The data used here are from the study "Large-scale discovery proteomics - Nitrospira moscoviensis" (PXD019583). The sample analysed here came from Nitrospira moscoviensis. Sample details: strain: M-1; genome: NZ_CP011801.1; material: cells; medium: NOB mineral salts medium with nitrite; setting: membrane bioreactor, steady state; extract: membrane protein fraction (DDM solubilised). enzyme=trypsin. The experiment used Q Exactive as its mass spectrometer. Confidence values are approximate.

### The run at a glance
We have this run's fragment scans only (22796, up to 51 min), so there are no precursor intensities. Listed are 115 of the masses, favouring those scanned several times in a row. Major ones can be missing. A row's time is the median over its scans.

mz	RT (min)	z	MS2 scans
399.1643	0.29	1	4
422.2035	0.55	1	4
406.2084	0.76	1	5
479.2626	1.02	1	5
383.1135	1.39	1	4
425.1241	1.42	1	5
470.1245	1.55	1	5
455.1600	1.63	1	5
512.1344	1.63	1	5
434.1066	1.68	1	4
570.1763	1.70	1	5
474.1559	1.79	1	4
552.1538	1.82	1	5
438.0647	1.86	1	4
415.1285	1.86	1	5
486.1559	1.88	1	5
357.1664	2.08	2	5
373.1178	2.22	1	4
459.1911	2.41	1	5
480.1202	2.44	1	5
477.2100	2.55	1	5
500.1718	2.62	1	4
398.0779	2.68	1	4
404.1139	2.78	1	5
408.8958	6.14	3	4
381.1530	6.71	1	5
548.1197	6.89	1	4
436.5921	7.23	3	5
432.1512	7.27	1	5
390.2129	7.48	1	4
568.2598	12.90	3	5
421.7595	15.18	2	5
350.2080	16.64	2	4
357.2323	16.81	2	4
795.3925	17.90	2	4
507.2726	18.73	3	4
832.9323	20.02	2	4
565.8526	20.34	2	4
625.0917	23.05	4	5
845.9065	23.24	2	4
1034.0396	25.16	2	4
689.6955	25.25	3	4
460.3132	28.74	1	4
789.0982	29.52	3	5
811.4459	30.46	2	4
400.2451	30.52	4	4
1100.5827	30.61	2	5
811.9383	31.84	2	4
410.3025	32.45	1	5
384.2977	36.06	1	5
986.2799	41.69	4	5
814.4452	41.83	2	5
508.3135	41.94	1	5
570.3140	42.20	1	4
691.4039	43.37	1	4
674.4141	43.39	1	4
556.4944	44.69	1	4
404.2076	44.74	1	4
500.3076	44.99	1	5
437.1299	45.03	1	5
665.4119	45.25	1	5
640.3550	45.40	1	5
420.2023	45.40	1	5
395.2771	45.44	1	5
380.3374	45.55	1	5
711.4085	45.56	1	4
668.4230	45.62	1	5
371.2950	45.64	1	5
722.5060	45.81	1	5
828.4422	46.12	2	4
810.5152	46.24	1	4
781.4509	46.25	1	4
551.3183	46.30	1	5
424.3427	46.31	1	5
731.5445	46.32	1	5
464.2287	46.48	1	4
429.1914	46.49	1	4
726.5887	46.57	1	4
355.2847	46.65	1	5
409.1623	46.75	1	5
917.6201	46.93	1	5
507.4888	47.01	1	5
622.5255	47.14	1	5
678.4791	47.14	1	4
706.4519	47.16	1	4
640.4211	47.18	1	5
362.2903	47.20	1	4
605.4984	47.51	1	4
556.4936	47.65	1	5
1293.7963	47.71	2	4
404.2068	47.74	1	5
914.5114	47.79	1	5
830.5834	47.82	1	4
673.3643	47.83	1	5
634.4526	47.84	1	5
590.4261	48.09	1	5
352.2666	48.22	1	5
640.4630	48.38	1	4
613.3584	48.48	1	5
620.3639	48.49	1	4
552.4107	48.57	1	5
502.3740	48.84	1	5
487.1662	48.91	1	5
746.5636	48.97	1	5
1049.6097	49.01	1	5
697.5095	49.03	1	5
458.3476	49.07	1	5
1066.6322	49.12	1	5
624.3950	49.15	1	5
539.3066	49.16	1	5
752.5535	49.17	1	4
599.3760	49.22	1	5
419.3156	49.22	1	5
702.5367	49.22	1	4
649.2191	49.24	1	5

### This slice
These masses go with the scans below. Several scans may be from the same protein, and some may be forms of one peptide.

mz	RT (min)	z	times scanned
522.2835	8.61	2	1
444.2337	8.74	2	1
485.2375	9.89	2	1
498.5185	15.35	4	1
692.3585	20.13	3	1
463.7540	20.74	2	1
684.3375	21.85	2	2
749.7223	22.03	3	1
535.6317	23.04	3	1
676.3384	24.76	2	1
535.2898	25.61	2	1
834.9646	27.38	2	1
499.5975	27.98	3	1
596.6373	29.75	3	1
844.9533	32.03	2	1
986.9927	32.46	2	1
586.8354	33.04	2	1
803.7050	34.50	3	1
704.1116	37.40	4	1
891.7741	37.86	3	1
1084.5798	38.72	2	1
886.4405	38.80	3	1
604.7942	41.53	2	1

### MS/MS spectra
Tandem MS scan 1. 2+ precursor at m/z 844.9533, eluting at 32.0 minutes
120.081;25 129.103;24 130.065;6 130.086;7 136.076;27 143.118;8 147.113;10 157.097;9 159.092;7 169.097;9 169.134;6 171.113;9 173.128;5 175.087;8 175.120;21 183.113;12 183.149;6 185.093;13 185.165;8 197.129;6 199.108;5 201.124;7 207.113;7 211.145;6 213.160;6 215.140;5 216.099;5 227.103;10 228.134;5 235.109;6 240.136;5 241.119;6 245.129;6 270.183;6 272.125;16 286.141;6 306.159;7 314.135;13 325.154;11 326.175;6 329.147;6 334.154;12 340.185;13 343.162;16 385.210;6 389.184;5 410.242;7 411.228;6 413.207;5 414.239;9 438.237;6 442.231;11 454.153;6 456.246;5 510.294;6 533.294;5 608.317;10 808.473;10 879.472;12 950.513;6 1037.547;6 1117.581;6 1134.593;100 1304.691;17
Likeliest peptide: GDVLGLPSAGTIGFQTR
Confidence: 0.99
Peak identities: [(120.081, "Imm-F"), (175.120, "y1"), (216.099, "internal-SAG"), (270.183, "internal-VLG"), (272.125, "b3"), (385.210, "b4"), (414.239, "a5"), (442.231, "b5"), (608.317, "y5"), (879.472, "y8"), (950.513, "y9"), (1037.547, "y10"), (1134.593, "y11"), (1304.691, "y13")]

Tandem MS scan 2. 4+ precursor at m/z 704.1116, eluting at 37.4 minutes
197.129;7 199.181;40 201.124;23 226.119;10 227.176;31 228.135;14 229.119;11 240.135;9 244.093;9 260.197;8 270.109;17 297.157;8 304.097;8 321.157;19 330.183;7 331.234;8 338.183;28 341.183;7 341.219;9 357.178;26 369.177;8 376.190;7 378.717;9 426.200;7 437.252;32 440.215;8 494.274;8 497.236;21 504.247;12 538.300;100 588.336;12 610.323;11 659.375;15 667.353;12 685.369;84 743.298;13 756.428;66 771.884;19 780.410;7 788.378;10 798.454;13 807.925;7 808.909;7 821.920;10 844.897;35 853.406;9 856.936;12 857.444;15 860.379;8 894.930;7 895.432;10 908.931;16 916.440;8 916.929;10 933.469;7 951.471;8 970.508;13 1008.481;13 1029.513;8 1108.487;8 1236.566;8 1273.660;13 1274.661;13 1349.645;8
Likeliest peptide: LDQFYLKLDHPGDVAMGDLFTVYR
Confidence: 0.90
Peak identities: [(201.124, "a2"), (229.119, "b2"), (244.093, "internal-DQ"), (270.109, "internal-PGD"), (304.097, "internal-MGD"), (321.157, "y2-17"), (338.183, "y2"), (357.178, "b3"), (369.177, "internal-PGDV"), (376.190, "internal-DLF"), (437.252, "y3"), (440.215, "internal-PGDVA"), (494.274, "internal-KLDH"), (504.247, "b4"), (538.300, "y4"), (667.353, "y5-18"), (685.369, "y5"), (771.884, "b13^2"), (798.454, "y6"), (856.936, "b15^2"), (857.444, "b15^2 13C"), (970.508, "y8"), (1008.481, "b18^2"), (1273.660, "b10"), (1274.661, "b10 13C")]

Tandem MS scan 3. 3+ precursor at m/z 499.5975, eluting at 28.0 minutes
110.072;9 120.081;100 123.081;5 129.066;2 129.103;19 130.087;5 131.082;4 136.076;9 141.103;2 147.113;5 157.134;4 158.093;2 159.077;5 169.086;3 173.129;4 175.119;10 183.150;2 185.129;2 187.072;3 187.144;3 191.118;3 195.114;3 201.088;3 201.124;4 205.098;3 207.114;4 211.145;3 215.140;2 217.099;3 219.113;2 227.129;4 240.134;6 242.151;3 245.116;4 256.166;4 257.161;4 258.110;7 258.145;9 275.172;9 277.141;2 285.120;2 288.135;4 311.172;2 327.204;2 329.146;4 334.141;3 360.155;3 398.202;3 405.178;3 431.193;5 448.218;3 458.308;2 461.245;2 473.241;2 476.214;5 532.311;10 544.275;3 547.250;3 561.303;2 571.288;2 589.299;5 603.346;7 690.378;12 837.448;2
Likeliest peptide: FGEAALAFSAGSIQK
Confidence: 0.99
Peak identities: [(120.081, "Imm-F"), (129.066, "internal-AG"), (129.103, "y1-18"), (130.087, "y1-17"), (131.082, "internal-SA-28"), (147.113, "y1"), (157.134, "internal-AL-28"), (159.077, "internal-SA"), (173.129, "internal-SI-28"), (185.129, "internal-AL"), (187.072, "internal-GE"), (191.118, "internal-AF-28"), (201.088, "internal-EA"), (201.124, "internal-SI"), (205.098, "b2"), (219.113, "internal-AF"), (242.151, "internal-IQ"), (256.166, "internal-AAL"), (257.161, "y2-18"), (258.110, "internal-GEA"), (258.145, "y2-17"), (275.172, "y2"), (327.204, "internal-AALA"), (329.146, "internal-GEAA"), (334.141, "b3"), (405.178, "b4"), (448.218, "a5"), (476.214, "b5"), (532.311, "y5"), (561.303, "a6"), (571.288, "b6-18"), (589.299, "b6"), (603.346, "y6"), (690.378, "y7"), (837.448, "y8")]

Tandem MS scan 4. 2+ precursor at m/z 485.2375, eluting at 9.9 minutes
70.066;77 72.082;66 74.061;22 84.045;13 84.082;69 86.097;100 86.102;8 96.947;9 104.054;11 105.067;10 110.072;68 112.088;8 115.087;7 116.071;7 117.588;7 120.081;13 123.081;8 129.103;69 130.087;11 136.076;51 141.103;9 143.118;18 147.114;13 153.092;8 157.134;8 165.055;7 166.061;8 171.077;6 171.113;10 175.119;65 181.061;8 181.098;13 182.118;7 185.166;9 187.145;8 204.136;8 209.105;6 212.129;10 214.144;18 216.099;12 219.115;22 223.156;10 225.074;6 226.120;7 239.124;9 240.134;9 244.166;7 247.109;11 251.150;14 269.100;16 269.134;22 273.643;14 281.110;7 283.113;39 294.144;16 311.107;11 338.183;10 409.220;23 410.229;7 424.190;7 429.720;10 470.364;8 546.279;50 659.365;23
Likeliest peptide: M[Oxidation]YIHAYR
Confidence: 0.99
Peak identities: [(86.097, "Imm-L/I"), (104.054, "Imm-M"), (110.072, "Imm-H"), (112.088, "Imm-R-17"), (136.076, "Imm-Y"), (175.119, "y1"), (247.109, "b2-64"), (273.643, "y4^2"), (283.113, "a2"), (311.107, "b2"), (338.183, "y2"), (409.220, "y3"), (424.190, "b3"), (546.279, "y4"), (659.365, "y5")]

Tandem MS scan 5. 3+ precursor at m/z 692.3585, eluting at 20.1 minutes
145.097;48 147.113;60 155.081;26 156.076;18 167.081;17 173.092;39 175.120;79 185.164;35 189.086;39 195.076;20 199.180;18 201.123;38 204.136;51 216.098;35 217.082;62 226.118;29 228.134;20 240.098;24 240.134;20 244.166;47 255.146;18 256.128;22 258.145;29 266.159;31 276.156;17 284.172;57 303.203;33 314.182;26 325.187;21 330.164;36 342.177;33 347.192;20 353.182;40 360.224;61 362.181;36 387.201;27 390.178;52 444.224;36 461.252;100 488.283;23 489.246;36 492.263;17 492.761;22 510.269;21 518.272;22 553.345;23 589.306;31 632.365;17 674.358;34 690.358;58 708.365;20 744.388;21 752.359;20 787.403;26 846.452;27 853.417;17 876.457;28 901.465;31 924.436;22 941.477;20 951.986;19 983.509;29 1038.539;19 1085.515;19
Likeliest peptide: ATTNLSPRDELSVTGTFHK as its M+1 isotope
Confidence: 0.75
Alternative assignments: ATTN[Deamidated]LSPRDELSVTGTFHK [0.15]
Deamidation and a 13C precursor both add about 1 Da.
Peak identities under the best match: [(145.097, "a2"), (147.113, "y1"), (155.081, "b2-18"), (173.092, "b2"), (240.134, "internal-VTG-18"), (256.128, "b3-18"), (258.145, "internal-VTG"), (266.159, "y2-18"), (284.172, "y2"), (330.164, "internal-ELS"), (589.306, "y5"), (690.358, "y6"), (787.403, "y14^2"), (876.457, "y8"), (1085.515, "b10")]

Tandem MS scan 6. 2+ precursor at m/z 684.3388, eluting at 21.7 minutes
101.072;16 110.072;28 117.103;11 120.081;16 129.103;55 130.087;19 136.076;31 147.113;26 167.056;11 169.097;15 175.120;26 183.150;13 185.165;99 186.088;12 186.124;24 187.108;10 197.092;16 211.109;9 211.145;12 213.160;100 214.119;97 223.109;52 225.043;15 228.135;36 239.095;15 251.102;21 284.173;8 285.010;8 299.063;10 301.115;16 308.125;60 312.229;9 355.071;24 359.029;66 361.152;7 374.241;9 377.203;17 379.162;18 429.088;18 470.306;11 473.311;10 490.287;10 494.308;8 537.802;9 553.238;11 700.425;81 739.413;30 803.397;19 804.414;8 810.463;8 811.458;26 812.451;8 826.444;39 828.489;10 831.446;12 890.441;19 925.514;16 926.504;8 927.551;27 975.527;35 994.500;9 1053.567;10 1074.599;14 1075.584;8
Likeliest peptide: SYGAVSPGDLVM[Oxidation]R
Confidence: 0.99
Peak identities: [(136.076, "Imm-Y"), (175.120, "y1"), (223.109, "a2"), (251.102, "b2"), (308.125, "b3"), (361.152, "b4-18"), (379.162, "b4"), (470.306, "y4-64"), (739.413, "y7-64"), (803.397, "y7"), (826.444, "y8-64"), (890.441, "y8"), (925.514, "y9-64"), (1053.567, "y11-64")]

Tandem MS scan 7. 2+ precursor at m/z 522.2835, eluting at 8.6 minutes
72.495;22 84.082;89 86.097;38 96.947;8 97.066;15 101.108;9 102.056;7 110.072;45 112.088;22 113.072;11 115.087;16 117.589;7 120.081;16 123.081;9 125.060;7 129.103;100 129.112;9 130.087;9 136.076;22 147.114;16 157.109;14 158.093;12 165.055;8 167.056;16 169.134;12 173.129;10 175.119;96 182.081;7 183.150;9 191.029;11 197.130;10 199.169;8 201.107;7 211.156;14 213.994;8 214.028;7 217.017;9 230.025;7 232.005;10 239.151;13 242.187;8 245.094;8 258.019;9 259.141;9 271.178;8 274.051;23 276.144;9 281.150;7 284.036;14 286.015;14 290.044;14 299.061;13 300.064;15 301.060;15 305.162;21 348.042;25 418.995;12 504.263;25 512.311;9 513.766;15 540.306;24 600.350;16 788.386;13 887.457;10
Likeliest peptide: RVFHPMTR
Confidence: 0.95
Peak identities: [(110.072, "Imm-H"), (112.088, "Imm-R-17"), (120.081, "Imm-F"), (129.112, "a1"), (157.109, "y1-18"), (158.093, "y1-17"), (175.119, "y1"), (239.151, "b2-17"), (259.141, "y2-17"), (504.263, "y4"), (512.311, "a4"), (513.766, "precursor-17^2"), (540.306, "b4"), (788.386, "y6"), (887.457, "y7")]

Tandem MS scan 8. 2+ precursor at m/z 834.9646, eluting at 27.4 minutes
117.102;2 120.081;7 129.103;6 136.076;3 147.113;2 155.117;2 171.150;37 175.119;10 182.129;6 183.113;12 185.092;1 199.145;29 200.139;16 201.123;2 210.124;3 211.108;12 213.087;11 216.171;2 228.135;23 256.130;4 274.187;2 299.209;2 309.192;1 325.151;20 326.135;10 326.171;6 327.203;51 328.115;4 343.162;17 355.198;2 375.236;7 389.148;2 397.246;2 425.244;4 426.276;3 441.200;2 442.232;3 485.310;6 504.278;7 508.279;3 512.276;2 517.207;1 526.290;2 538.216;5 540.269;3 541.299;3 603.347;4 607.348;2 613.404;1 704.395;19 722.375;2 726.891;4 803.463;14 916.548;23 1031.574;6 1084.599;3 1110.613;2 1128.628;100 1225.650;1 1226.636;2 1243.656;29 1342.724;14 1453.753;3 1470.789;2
Likeliest peptide: VVQVDPDLVTVETVR
Confidence: 0.99
Peak identities: [(171.150, "a2"), (175.119, "y1"), (183.113, "internal-VT-18"), (185.092, "internal-DP-28"), (199.145, "b2"), (200.139, "internal-VQ-28"), (201.123, "internal-VT"), (213.087, "internal-DP"), (228.135, "internal-VQ"), (274.187, "y2"), (299.209, "a3"), (309.192, "b3-18"), (326.171, "internal-PDL"), (327.203, "b3"), (328.115, "internal-DPD"), (343.162, "internal-QVD"), (375.236, "y3"), (426.276, "b4"), (441.200, "internal-DPDL"), (442.232, "internal-VQVD"), (504.278, "y4"), (526.290, "internal-PDLVT"), (541.299, "b5"), (603.347, "y5"), (704.395, "y6"), (726.891, "y13-18^2"), (803.463, "y7"), (916.548, "y8"), (1031.574, "y9"), (1110.613, "y10-18"), (1128.628, "y10"), (1225.650, "y11-18"), (1226.636, "y11-17"), (1243.656, "y11"), (1342.724, "y12"), (1453.753, "y13-17"), (1470.789, "y13")]

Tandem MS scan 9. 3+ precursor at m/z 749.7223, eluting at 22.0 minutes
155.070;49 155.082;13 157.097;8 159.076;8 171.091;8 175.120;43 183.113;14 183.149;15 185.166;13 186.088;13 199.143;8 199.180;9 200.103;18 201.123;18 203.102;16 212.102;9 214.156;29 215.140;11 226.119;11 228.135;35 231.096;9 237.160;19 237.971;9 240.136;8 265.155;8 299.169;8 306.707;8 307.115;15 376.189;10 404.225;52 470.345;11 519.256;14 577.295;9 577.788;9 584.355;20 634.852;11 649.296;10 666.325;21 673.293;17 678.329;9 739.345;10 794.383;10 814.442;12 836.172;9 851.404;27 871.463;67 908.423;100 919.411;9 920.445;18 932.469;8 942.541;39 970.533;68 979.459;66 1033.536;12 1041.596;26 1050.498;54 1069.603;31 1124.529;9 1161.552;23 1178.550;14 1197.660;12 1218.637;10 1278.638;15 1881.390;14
Likeliest peptide: TRQVVTEGVVQAAGGQFDTQR
Confidence: 0.99
Peak identities: [(157.097, "internal-GV"), (175.120, "y1"), (183.113, "internal-VT-18"), (186.088, "internal-GQ"), (199.143, "internal-VV"), (200.103, "internal-QA"), (201.123, "internal-VT"), (203.102, "internal-TE-28"), (228.135, "internal-QV"), (231.096, "internal-TE"), (299.169, "internal-VQA"), (404.225, "y3"), (519.256, "y4"), (584.355, "b5"), (634.852, "b12^2"), (649.296, "y5-17"), (666.325, "y5"), (794.383, "y6"), (814.442, "b7"), (851.404, "y7"), (871.463, "b8"), (908.423, "y8"), (942.541, "a9"), (970.533, "b9"), (979.459, "y9"), (1050.498, "y10"), (1069.603, "b10"), (1178.550, "y11"), (1197.660, "b11")]

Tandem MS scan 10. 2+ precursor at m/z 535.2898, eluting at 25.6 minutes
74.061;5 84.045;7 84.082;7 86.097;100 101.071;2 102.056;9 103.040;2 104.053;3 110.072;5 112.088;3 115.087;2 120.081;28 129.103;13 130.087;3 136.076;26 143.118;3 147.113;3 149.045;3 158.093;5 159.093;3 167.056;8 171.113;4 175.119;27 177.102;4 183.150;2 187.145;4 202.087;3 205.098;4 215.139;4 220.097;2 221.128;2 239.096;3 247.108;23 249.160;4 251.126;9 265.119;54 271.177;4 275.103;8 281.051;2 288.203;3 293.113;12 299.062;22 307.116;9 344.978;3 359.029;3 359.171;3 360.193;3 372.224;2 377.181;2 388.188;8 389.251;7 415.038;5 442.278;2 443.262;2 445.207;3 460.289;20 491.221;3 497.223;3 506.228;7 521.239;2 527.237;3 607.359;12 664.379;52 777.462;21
Likeliest peptide: EYLGFATIR
Confidence: 0.99
Peak identities: [(74.061, "Imm-T"), (84.045, "Imm-E-18"), (86.097, "Imm-L/I"), (102.056, "a1"), (112.088, "Imm-R-17"), (120.081, "Imm-F"), (136.076, "Imm-Y"), (143.118, "internal-LG-28"), (158.093, "y1-17"), (171.113, "internal-LG"), (175.119, "y1"), (177.102, "internal-GF-28"), (187.145, "internal-TI-28"), (205.098, "internal-GF"), (215.139, "internal-TI"), (265.119, "a2"), (271.177, "y2-17"), (275.103, "b2-18"), (288.203, "y2"), (293.113, "b2"), (372.224, "y3-17"), (377.181, "internal-GFAT"), (388.188, "b3-18"), (389.251, "y3"), (442.278, "y4-18"), (443.262, "y4-17"), (445.207, "b4-18"), (460.289, "y4"), (607.359, "y5"), (664.379, "y6"), (777.462, "y7")]

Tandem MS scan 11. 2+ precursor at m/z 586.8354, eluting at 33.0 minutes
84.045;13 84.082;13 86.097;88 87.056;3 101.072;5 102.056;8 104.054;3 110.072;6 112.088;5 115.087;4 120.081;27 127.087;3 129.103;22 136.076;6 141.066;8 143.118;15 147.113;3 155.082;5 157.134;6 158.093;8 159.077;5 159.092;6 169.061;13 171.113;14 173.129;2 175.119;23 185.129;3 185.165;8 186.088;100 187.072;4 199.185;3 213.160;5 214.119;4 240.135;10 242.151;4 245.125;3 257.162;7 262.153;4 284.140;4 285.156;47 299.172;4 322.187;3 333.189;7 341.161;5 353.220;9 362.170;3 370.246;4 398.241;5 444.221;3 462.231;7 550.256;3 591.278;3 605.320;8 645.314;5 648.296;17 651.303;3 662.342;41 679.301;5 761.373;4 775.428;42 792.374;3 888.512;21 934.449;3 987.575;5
Likeliest peptide: ANVILGPWFR
Confidence: 0.99
Peak identities: [(86.097, "Imm-L/I"), (87.056, "Imm-N"), (112.088, "Imm-R-17"), (120.081, "Imm-F"), (127.087, "internal-GP-28"), (143.118, "internal-LG-28"), (155.082, "internal-GP"), (158.093, "a2"), (159.092, "Imm-W"), (169.061, "b2-17"), (171.113, "internal-LG"), (175.119, "y1"), (185.165, "internal-VI-28"), (186.088, "b2"), (213.160, "internal-VI"), (214.119, "internal-NV"), (257.162, "a3"), (284.140, "internal-PW"), (285.156, "b3"), (322.187, "y2"), (341.161, "internal-GPW"), (370.246, "a4"), (398.241, "b4"), (605.320, "y4"), (645.314, "y5-17"), (662.342, "y5"), (775.428, "y6"), (888.512, "y7"), (987.575, "y8")]

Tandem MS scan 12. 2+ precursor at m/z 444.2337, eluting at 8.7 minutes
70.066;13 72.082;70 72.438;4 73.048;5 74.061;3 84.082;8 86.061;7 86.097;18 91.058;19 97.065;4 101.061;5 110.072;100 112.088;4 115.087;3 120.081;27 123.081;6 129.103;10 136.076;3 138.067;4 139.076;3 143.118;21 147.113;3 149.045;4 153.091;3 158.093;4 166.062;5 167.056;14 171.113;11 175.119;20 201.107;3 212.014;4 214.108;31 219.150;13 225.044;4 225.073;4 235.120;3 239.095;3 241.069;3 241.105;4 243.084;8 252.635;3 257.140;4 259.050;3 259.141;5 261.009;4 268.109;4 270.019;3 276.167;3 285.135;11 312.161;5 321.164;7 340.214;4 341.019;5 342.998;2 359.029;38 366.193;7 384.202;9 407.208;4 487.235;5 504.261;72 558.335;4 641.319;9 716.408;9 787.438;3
Compared with scan 7, the neutral mass is about 156.10 Da lighter. The peaks in common include that scan's y1 and y4. Shifted by that mass: that scan's b4 to 384.202 (b3 here).
Likeliest peptide: VFHPMTR
Confidence: 0.99
Peak identities: [(70.066, "Imm-P"), (72.082, "Imm-V"), (74.061, "Imm-T"), (110.072, "Imm-H"), (112.088, "Imm-R-17"), (120.081, "Imm-F"), (158.093, "y1-17"), (175.119, "y1"), (219.150, "a2"), (235.120, "internal-HP"), (252.635, "y4^2"), (257.140, "internal-FH-28"), (259.141, "y2-17"), (276.167, "y2"), (285.135, "internal-FH"), (312.161, "y5-18^2"), (321.164, "y5^2"), (366.193, "b3-18"), (384.202, "b3"), (407.208, "y3"), (487.235, "y4-17"), (504.261, "y4"), (641.319, "y5")]

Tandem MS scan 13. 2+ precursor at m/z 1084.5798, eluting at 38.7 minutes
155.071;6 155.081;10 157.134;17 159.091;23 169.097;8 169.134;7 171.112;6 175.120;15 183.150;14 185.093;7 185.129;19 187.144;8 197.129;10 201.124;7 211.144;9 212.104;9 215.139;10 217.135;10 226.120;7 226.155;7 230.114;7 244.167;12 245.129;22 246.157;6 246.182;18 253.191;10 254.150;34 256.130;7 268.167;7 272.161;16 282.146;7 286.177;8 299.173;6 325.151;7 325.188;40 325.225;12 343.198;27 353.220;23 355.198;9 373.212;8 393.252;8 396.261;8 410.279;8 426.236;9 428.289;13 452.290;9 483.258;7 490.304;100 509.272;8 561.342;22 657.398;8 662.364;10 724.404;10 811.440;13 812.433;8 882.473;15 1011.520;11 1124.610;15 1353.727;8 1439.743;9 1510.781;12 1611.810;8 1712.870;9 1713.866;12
Likeliest peptide: ALTGITTASDILEASYAPFVK
Confidence: 0.99
Peak identities: [(157.134, "a2"), (169.097, "internal-AP"), (171.112, "internal-GI"), (185.129, "b2"), (187.144, "internal-LT-28"), (197.129, "internal-LT-18"), (215.139, "internal-LT"), (217.135, "internal-PF-28"), (245.129, "internal-PF"), (246.182, "y2"), (254.150, "internal-LTG-18"), (268.167, "b3-18"), (272.161, "internal-LTG"), (286.177, "b3"), (325.188, "b4-18"), (343.198, "b4"), (393.252, "y3"), (490.304, "y4"), (561.342, "y5"), (724.404, "y6"), (811.440, "y7"), (882.473, "y8"), (1011.520, "y9"), (1124.610, "y10"), (1439.743, "y13"), (1510.781, "y14"), (1611.810, "y15"), (1712.870, "y16"), (1713.866, "y16 13C")]

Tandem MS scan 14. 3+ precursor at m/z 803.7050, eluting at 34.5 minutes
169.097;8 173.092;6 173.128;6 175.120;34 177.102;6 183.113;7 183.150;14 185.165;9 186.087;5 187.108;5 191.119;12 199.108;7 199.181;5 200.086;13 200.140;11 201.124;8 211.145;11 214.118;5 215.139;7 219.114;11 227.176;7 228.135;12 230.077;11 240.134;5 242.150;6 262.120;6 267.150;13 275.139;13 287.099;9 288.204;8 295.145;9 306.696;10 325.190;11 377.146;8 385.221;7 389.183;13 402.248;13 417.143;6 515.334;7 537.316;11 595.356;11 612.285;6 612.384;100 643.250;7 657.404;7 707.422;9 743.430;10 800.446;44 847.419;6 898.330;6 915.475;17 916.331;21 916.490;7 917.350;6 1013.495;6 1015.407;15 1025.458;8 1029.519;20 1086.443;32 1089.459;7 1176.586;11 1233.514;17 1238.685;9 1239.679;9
Likeliest peptide: GFDADHGTDVAFFNDGMPINLR
Confidence: 0.99
Peak identities: [(175.120, "y1"), (177.102, "a2"), (183.150, "internal-PI-28"), (191.119, "internal-AF-28"), (200.140, "internal-IN-28"), (211.145, "internal-PI"), (219.114, "internal-AF"), (228.135, "internal-IN"), (230.077, "internal-ND"), (262.120, "internal-FN"), (267.150, "internal-FF-28"), (287.099, "internal-NDG"), (288.204, "y2"), (295.145, "internal-FF"), (306.696, "y5^2"), (325.190, "internal-PIN"), (377.146, "internal-FND"), (385.221, "y3-17"), (402.248, "y3"), (515.334, "y4"), (595.356, "y5-17"), (612.384, "y5"), (643.250, "b6"), (743.430, "y6"), (800.446, "y7"), (898.330, "b9-18"), (915.475, "y8"), (1015.407, "b10"), (1029.519, "y9"), (1086.443, "b11"), (1176.586, "y10"), (1233.514, "b12")]

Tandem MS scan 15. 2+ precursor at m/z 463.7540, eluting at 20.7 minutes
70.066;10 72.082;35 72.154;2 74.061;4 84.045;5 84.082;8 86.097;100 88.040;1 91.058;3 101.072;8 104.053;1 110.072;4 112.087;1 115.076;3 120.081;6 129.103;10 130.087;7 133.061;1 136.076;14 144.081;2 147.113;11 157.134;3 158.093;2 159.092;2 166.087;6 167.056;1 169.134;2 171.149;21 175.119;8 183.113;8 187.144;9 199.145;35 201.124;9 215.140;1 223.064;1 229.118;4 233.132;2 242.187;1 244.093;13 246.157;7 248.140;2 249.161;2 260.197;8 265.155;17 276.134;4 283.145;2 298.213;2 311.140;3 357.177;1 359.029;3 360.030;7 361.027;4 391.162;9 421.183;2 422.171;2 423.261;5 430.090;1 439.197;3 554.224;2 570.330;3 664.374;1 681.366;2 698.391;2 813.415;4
Likeliest peptide: LDQFYLK
Confidence: 0.99
Peak identities: [(84.045, "Imm-Q-17"), (84.082, "Imm-K-17"), (86.097, "Imm-L/I"), (88.040, "Imm-D"), (101.072, "Imm-Q"), (120.081, "Imm-F"), (129.103, "y1-18"), (130.087, "y1-17"), (136.076, "Imm-Y"), (147.113, "y1"), (201.124, "a2"), (229.118, "b2"), (242.187, "y2-18"), (260.197, "y2"), (357.177, "b3"), (391.162, "internal-DQF"), (423.261, "y3"), (439.197, "internal-QFY"), (554.224, "internal-DQFY"), (570.330, "y4"), (681.366, "y5-17"), (698.391, "y5"), (813.415, "y6")]

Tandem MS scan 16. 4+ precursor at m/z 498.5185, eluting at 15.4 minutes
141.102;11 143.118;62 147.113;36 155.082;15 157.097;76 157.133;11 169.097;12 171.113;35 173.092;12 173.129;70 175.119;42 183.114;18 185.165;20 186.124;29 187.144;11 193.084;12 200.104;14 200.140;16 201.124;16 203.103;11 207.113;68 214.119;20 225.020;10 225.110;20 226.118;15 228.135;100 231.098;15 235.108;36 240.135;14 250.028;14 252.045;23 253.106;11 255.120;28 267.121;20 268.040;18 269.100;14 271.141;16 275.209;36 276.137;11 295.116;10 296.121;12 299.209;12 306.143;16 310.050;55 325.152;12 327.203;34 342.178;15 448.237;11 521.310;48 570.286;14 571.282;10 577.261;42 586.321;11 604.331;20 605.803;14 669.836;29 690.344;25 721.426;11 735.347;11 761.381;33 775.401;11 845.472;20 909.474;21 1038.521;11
Likeliest peptide: no peptide assigned

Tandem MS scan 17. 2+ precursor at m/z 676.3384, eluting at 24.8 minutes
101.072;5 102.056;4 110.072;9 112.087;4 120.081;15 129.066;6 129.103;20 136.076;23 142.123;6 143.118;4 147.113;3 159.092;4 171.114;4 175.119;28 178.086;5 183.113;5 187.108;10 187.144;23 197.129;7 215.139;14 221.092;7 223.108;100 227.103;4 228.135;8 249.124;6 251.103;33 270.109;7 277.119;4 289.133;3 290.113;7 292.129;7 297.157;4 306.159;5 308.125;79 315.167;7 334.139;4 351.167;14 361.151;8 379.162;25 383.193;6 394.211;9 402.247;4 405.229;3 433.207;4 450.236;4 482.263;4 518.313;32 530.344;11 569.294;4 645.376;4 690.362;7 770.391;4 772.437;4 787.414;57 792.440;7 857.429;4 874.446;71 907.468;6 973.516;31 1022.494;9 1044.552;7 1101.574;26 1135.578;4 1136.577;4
Compared with scan 6, the neutral mass is about 16.00 Da lighter. Recurring here: that scan's b2, b3, b4 and y1. Shifted by that mass: that scan's y7 to 787.414, y8 to 874.446.
Likeliest peptide: SYGAVSPGDLVMR
Confidence: 0.99
Peak identities: [(101.072, "internal-GA-28"), (112.087, "Imm-R-17"), (129.066, "internal-GA"), (136.076, "Imm-Y"), (143.118, "internal-AV-28"), (171.114, "internal-AV"), (175.119, "y1"), (187.108, "internal-VS"), (221.092, "internal-YG"), (223.108, "a2"), (228.135, "internal-GAV"), (251.103, "b2"), (270.109, "internal-PGD"), (289.133, "y2-17"), (290.113, "b3-18"), (292.129, "internal-YGA"), (306.159, "y2"), (308.125, "b3"), (315.167, "internal-GAVS"), (351.167, "a4"), (361.151, "b4-18"), (379.162, "b4"), (383.193, "internal-PGDL"), (394.211, "y7^2"), (405.229, "y3"), (482.263, "internal-PGDLV"), (518.313, "y4"), (690.362, "y6"), (770.391, "y7-17"), (787.414, "y7"), (874.446, "y8"), (973.516, "y9"), (1044.552, "y10"), (1101.574, "y11")]

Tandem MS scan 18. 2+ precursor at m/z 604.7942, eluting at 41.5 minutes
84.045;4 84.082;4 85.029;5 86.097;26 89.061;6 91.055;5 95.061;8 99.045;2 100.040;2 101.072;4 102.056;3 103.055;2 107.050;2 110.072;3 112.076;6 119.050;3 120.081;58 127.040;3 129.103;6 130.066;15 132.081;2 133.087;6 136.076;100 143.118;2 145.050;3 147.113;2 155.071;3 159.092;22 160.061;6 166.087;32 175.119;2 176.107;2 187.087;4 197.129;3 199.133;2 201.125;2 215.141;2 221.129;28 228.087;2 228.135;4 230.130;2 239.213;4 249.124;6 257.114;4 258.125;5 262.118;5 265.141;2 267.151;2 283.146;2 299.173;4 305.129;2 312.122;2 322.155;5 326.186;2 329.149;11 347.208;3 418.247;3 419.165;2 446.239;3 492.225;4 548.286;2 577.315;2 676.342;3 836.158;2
Likeliest peptide: unidentified

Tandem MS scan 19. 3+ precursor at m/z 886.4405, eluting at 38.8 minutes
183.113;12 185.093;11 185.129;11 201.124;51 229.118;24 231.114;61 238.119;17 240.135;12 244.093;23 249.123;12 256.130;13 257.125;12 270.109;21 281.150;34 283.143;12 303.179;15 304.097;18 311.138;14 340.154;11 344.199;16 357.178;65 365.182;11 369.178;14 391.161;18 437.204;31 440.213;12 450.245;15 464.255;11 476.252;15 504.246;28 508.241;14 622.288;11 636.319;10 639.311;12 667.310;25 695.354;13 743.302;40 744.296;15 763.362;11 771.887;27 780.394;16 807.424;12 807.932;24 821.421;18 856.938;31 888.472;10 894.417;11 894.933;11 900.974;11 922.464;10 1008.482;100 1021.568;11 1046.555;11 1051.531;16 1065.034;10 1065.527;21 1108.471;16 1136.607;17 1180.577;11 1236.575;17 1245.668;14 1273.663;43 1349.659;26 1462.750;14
Compared with scan 2, the neutral mass is about 156.12 Da lighter. Recurring here: that scan's b2, b3, b4, b10, b13^2, b15^2 and b18^2.
Likeliest peptide: LDQFYLKLDHPGDVAMGDLFTVY
Confidence: 0.99
Peak identities: [(201.124, "a2"), (229.118, "b2"), (231.114, "internal-FT-18"), (244.093, "internal-DQ"), (249.123, "internal-FT"), (270.109, "internal-PGD"), (281.150, "y2"), (283.143, "internal-FY-28"), (304.097, "internal-MGD"), (311.138, "internal-FY"), (340.154, "b3-17"), (357.178, "b3"), (369.178, "internal-PGDV"), (391.161, "internal-DQF"), (440.213, "internal-PGDVA"), (476.252, "a4"), (504.246, "b4"), (639.311, "a5"), (667.310, "b5"), (763.362, "b6-17"), (771.887, "b13^2"), (780.394, "b6"), (821.421, "b14^2"), (856.938, "b15^2"), (922.464, "b16^2"), (1008.482, "b18^2"), (1021.568, "b8"), (1065.034, "b19^2"), (1065.527, "b19^2 13C"), (1136.607, "b9"), (1180.577, "b21-17^2"), (1245.668, "a10"), (1273.663, "b10")]

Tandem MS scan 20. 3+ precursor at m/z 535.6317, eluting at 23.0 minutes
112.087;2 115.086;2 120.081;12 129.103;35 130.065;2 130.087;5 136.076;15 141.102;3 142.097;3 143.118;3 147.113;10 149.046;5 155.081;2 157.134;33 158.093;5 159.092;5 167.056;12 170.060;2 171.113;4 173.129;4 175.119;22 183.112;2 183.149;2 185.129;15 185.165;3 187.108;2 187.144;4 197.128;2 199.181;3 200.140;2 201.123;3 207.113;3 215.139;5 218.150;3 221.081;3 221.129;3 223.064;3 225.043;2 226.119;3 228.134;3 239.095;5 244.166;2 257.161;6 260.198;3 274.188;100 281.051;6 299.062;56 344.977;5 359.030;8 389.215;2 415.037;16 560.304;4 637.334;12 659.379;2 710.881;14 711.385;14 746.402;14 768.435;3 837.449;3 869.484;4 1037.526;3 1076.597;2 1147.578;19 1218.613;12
Likeliest peptide: LAGGLRAETVTFDVR
Confidence: 0.99
Peak identities: [(112.087, "Imm-R-17"), (120.081, "Imm-F"), (143.118, "internal-GL-28"), (157.134, "a2"), (158.093, "y1-17"), (171.113, "internal-GL"), (173.129, "internal-TV-28"), (175.119, "y1"), (183.112, "internal-TV-18"), (185.129, "b2"), (201.123, "internal-TV"), (228.134, "internal-GGL"), (257.161, "y2-17"), (274.188, "y2"), (389.215, "y3"), (637.334, "y5"), (710.881, "y13^2"), (711.385, "y13^2 13C"), (746.402, "y14^2"), (768.435, "b8"), (837.449, "y7"), (869.484, "b9"), (1037.526, "y9")]

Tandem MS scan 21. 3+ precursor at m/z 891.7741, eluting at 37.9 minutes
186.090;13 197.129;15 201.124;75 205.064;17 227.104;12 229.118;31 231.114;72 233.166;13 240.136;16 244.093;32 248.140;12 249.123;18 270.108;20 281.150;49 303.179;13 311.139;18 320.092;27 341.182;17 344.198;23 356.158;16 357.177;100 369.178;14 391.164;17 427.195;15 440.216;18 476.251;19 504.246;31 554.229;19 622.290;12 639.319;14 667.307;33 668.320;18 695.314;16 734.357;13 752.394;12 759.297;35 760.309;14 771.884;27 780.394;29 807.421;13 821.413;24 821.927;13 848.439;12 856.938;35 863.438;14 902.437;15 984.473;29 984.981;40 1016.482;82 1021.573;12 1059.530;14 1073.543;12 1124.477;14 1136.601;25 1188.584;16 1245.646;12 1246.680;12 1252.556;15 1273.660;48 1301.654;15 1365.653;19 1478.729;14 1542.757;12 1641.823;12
Against scan 19, the neutral mass is about 16.00 Da heavier. The peaks in common include scan 19's b6, b8, b9, b10, b13^2, b14^2, b15^2 and y2. Moved by the same mass, divided by the ion's charge: that scan's b18^2 to 1016.482.
Likeliest peptide: LDQFYLKLDHPGDVAM[Oxidation]GDLFTVY
Confidence: 0.99
Peak identities: [(201.124, "a2"), (205.064, "internal-M[Oxidation]G"), (229.118, "b2"), (231.114, "internal-FT-18"), (244.093, "internal-DQ"), (249.123, "internal-FT"), (270.108, "internal-PGD"), (281.150, "y2"), (311.139, "internal-FY"), (320.092, "internal-M[Oxidation]GD"), (357.177, "b3"), (369.178, "internal-PGDV"), (391.164, "internal-DQF"), (440.216, "internal-PGDVA"), (476.251, "a4"), (504.246, "b4"), (554.229, "internal-DQFY"), (639.319, "a5"), (667.307, "b5"), (752.394, "a6"), (771.884, "b13^2"), (780.394, "b6"), (821.413, "b14^2"), (856.938, "b15^2"), (1016.482, "b18^2"), (1021.573, "b8"), (1136.601, "b9"), (1273.660, "b10"), (1542.757, "b13"), (1641.823, "b14")]

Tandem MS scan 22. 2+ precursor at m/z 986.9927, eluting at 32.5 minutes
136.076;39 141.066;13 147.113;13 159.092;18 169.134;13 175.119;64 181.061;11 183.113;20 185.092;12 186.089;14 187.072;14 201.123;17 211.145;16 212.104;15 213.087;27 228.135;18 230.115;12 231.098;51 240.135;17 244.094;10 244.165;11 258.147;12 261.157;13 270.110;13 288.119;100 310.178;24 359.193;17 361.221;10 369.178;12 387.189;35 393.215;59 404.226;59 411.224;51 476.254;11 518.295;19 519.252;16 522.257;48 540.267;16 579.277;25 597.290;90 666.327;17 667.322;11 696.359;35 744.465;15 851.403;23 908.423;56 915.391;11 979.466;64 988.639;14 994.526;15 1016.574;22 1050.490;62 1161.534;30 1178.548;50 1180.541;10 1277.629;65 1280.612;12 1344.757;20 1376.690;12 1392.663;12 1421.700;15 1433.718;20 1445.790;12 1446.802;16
Compared with scan 9, this peptide measures about 274.17 Da lighter. The peaks in common include that scan's y3, y4, y5, y7, y8, y9, y10 and y11. Moved by the same mass: that scan's b5 to 310.178 (b3 here), b7 to 540.267 (b5 here), b8 to 597.290 (b6 here), b9 to 696.359 (b7 here).
Likeliest peptide: [Gln->pyro-Glu]-QVVTEGVVQAAGGQFDTQR
Confidence: 0.99
Peak identities: [(175.119, "y1"), (183.113, "a2"), (186.089, "internal-GQ"), (187.072, "internal-EG"), (201.123, "internal-VT"), (212.104, "internal-TQ-18"), (213.087, "internal-TE-18"), (228.135, "internal-VQ"), (230.115, "internal-TQ"), (231.098, "internal-TE"), (270.110, "internal-TEG-18"), (288.119, "internal-TEG"), (310.178, "b3"), (387.189, "internal-VTEG"), (393.215, "b4-18"), (404.226, "y3"), (411.224, "b4"), (519.252, "y4"), (522.257, "b5-18"), (540.267, "b5"), (579.277, "b6-18"), (597.290, "b6"), (666.327, "y5"), (696.359, "b7"), (851.403, "y7"), (908.423, "y8"), (979.466, "y9"), (994.526, "b10"), (1050.490, "y10"), (1161.534, "y11-17"), (1178.548, "y11"), (1277.629, "y12"), (1376.690, "y13"), (1433.718, "y14")]

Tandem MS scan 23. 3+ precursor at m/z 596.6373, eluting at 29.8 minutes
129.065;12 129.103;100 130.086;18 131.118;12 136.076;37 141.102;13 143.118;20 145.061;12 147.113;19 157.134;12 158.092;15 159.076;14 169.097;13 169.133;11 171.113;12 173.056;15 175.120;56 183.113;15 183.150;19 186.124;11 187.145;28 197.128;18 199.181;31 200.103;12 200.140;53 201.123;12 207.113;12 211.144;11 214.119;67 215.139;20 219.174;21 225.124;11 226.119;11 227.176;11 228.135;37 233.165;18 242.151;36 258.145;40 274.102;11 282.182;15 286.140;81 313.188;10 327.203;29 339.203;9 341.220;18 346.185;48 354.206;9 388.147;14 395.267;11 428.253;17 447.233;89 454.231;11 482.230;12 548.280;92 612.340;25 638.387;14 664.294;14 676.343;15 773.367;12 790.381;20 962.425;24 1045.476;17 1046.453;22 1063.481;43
Likeliest peptide: DGIVNLITGDNQTTGNR
Confidence: 0.99
Peak identities: [(143.118, "internal-GI-28"), (145.061, "a2"), (158.092, "y1-17"), (159.076, "internal-TG"), (171.113, "internal-GI"), (173.056, "b2"), (175.120, "y1"), (186.124, "internal-VN-28"), (187.145, "internal-IT-28"), (197.128, "internal-IT-18"), (199.181, "internal-LI-28"), (200.140, "internal-NL-28"), (214.119, "internal-VN"), (215.139, "internal-IT"), (227.176, "internal-LI"), (228.135, "internal-NL"), (258.145, "a3"), (274.102, "internal-TGD"), (286.140, "b3"), (327.203, "internal-IVN"), (341.220, "internal-NLI"), (346.185, "y3"), (388.147, "internal-TGDN"), (447.233, "y4"), (482.230, "b5-17"), (548.280, "y5"), (612.340, "b6"), (676.343, "y6"), (790.381, "y7"), (962.425, "y9"), (1045.476, "y10-18"), (1046.453, "y10-17"), (1063.481, "y10")]

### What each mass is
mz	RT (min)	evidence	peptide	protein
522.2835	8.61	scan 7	RVFHPMTR	OmpA-like domain-containing protein (A0A0K2G6X2)
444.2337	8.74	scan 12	VFHPMTR	OmpA-like domain-containing protein (A0A0K2G6X2)
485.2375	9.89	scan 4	M[Oxidation]YIHAYR	queF
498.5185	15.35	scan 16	unlabelled	-
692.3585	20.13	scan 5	ATTNLSPRDELSVTGTFHK as its M+1 isotope (uncertain)	Putative TonB-dependent receptor (A0A0K2G8T2)
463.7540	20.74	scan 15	LDQFYLK	OmpA-like domain-containing protein (A0A0K2G6X2)
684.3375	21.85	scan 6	SYGAVSPGDLVM[Oxidation]R	OmpA-like domain-containing protein (A0A0K2G6X2)
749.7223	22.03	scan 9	TRQVVTEGVVQAAGGQFDTQR	Putative TonB-dependent receptor (A0A0K2G8T2)
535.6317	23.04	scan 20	LAGGLRAETVTFDVR	Putative TonB-dependent receptor (A0A0K2G8T2)
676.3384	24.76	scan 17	SYGAVSPGDLVMR	OmpA-like domain-containing protein (A0A0K2G6X2)
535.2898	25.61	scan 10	EYLGFATIR	OmpA-like domain-containing protein (A0A0K2G6X2)
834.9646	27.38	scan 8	VVQVDPDLVTVETVR	OmpA-like domain-containing protein (A0A0K2G6X2)
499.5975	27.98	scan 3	FGEAALAFSAGSIQK	OmpA-like domain-containing protein (A0A0K2G6X2)
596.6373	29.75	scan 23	DGIVNLITGDNQTTGNR	OmpA-like domain-containing protein (A0A0K2G6X2)
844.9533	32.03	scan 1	GDVLGLPSAGTIGFQTR	Putative TonB-dependent receptor (A0A0K2G8T2)
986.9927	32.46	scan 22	[Gln->pyro-Glu]-QVVTEGVVQAAGGQFDTQR	Putative TonB-dependent receptor (A0A0K2G8T2)
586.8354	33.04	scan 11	ANVILGPWFR	Putative TonB-dependent receptor (A0A0K2G8T2)
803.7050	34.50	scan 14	GFDADHGTDVAFFNDGMPINLR	Putative TonB-dependent receptor (A0A0K2G8T2)
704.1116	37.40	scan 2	LDQFYLKLDHPGDVAMGDLFTVYR	OmpA-like domain-containing protein (A0A0K2G6X2)
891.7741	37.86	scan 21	LDQFYLKLDHPGDVAM[Oxidation]GDLFTVY	OmpA-like domain-containing protein (A0A0K2G6X2)
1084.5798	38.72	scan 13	ALTGITTASDILEASYAPFVK	Putative TonB-dependent receptor (A0A0K2G8T2)
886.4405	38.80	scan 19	LDQFYLKLDHPGDVAMGDLFTVY	OmpA-like domain-containing protein (A0A0K2G6X2)
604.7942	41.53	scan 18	unlabelled	-

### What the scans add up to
- Scans 1, 5, 9, 11, 13, 14, 20 and 22: 8 peptides of Putative TonB-dependent receptor (NITMOv2_0566, A0A0K2G8T2). These scans cover residues 98-119, 165-185, 227-245, 346-362, 377-397, 408-422 and 445-454 of its 685 residues.
- Scans 2, 3, 6, 7, 8, 10, 12, 15, 17, 19, 21 and 23: 10 peptides of OmpA-like domain-containing protein (NITMOv2_0169, A0A0K2G6X2). These scans cover residues 33-47, 52-68, 74-97, 101-117 and 123-150 of its 519 residues.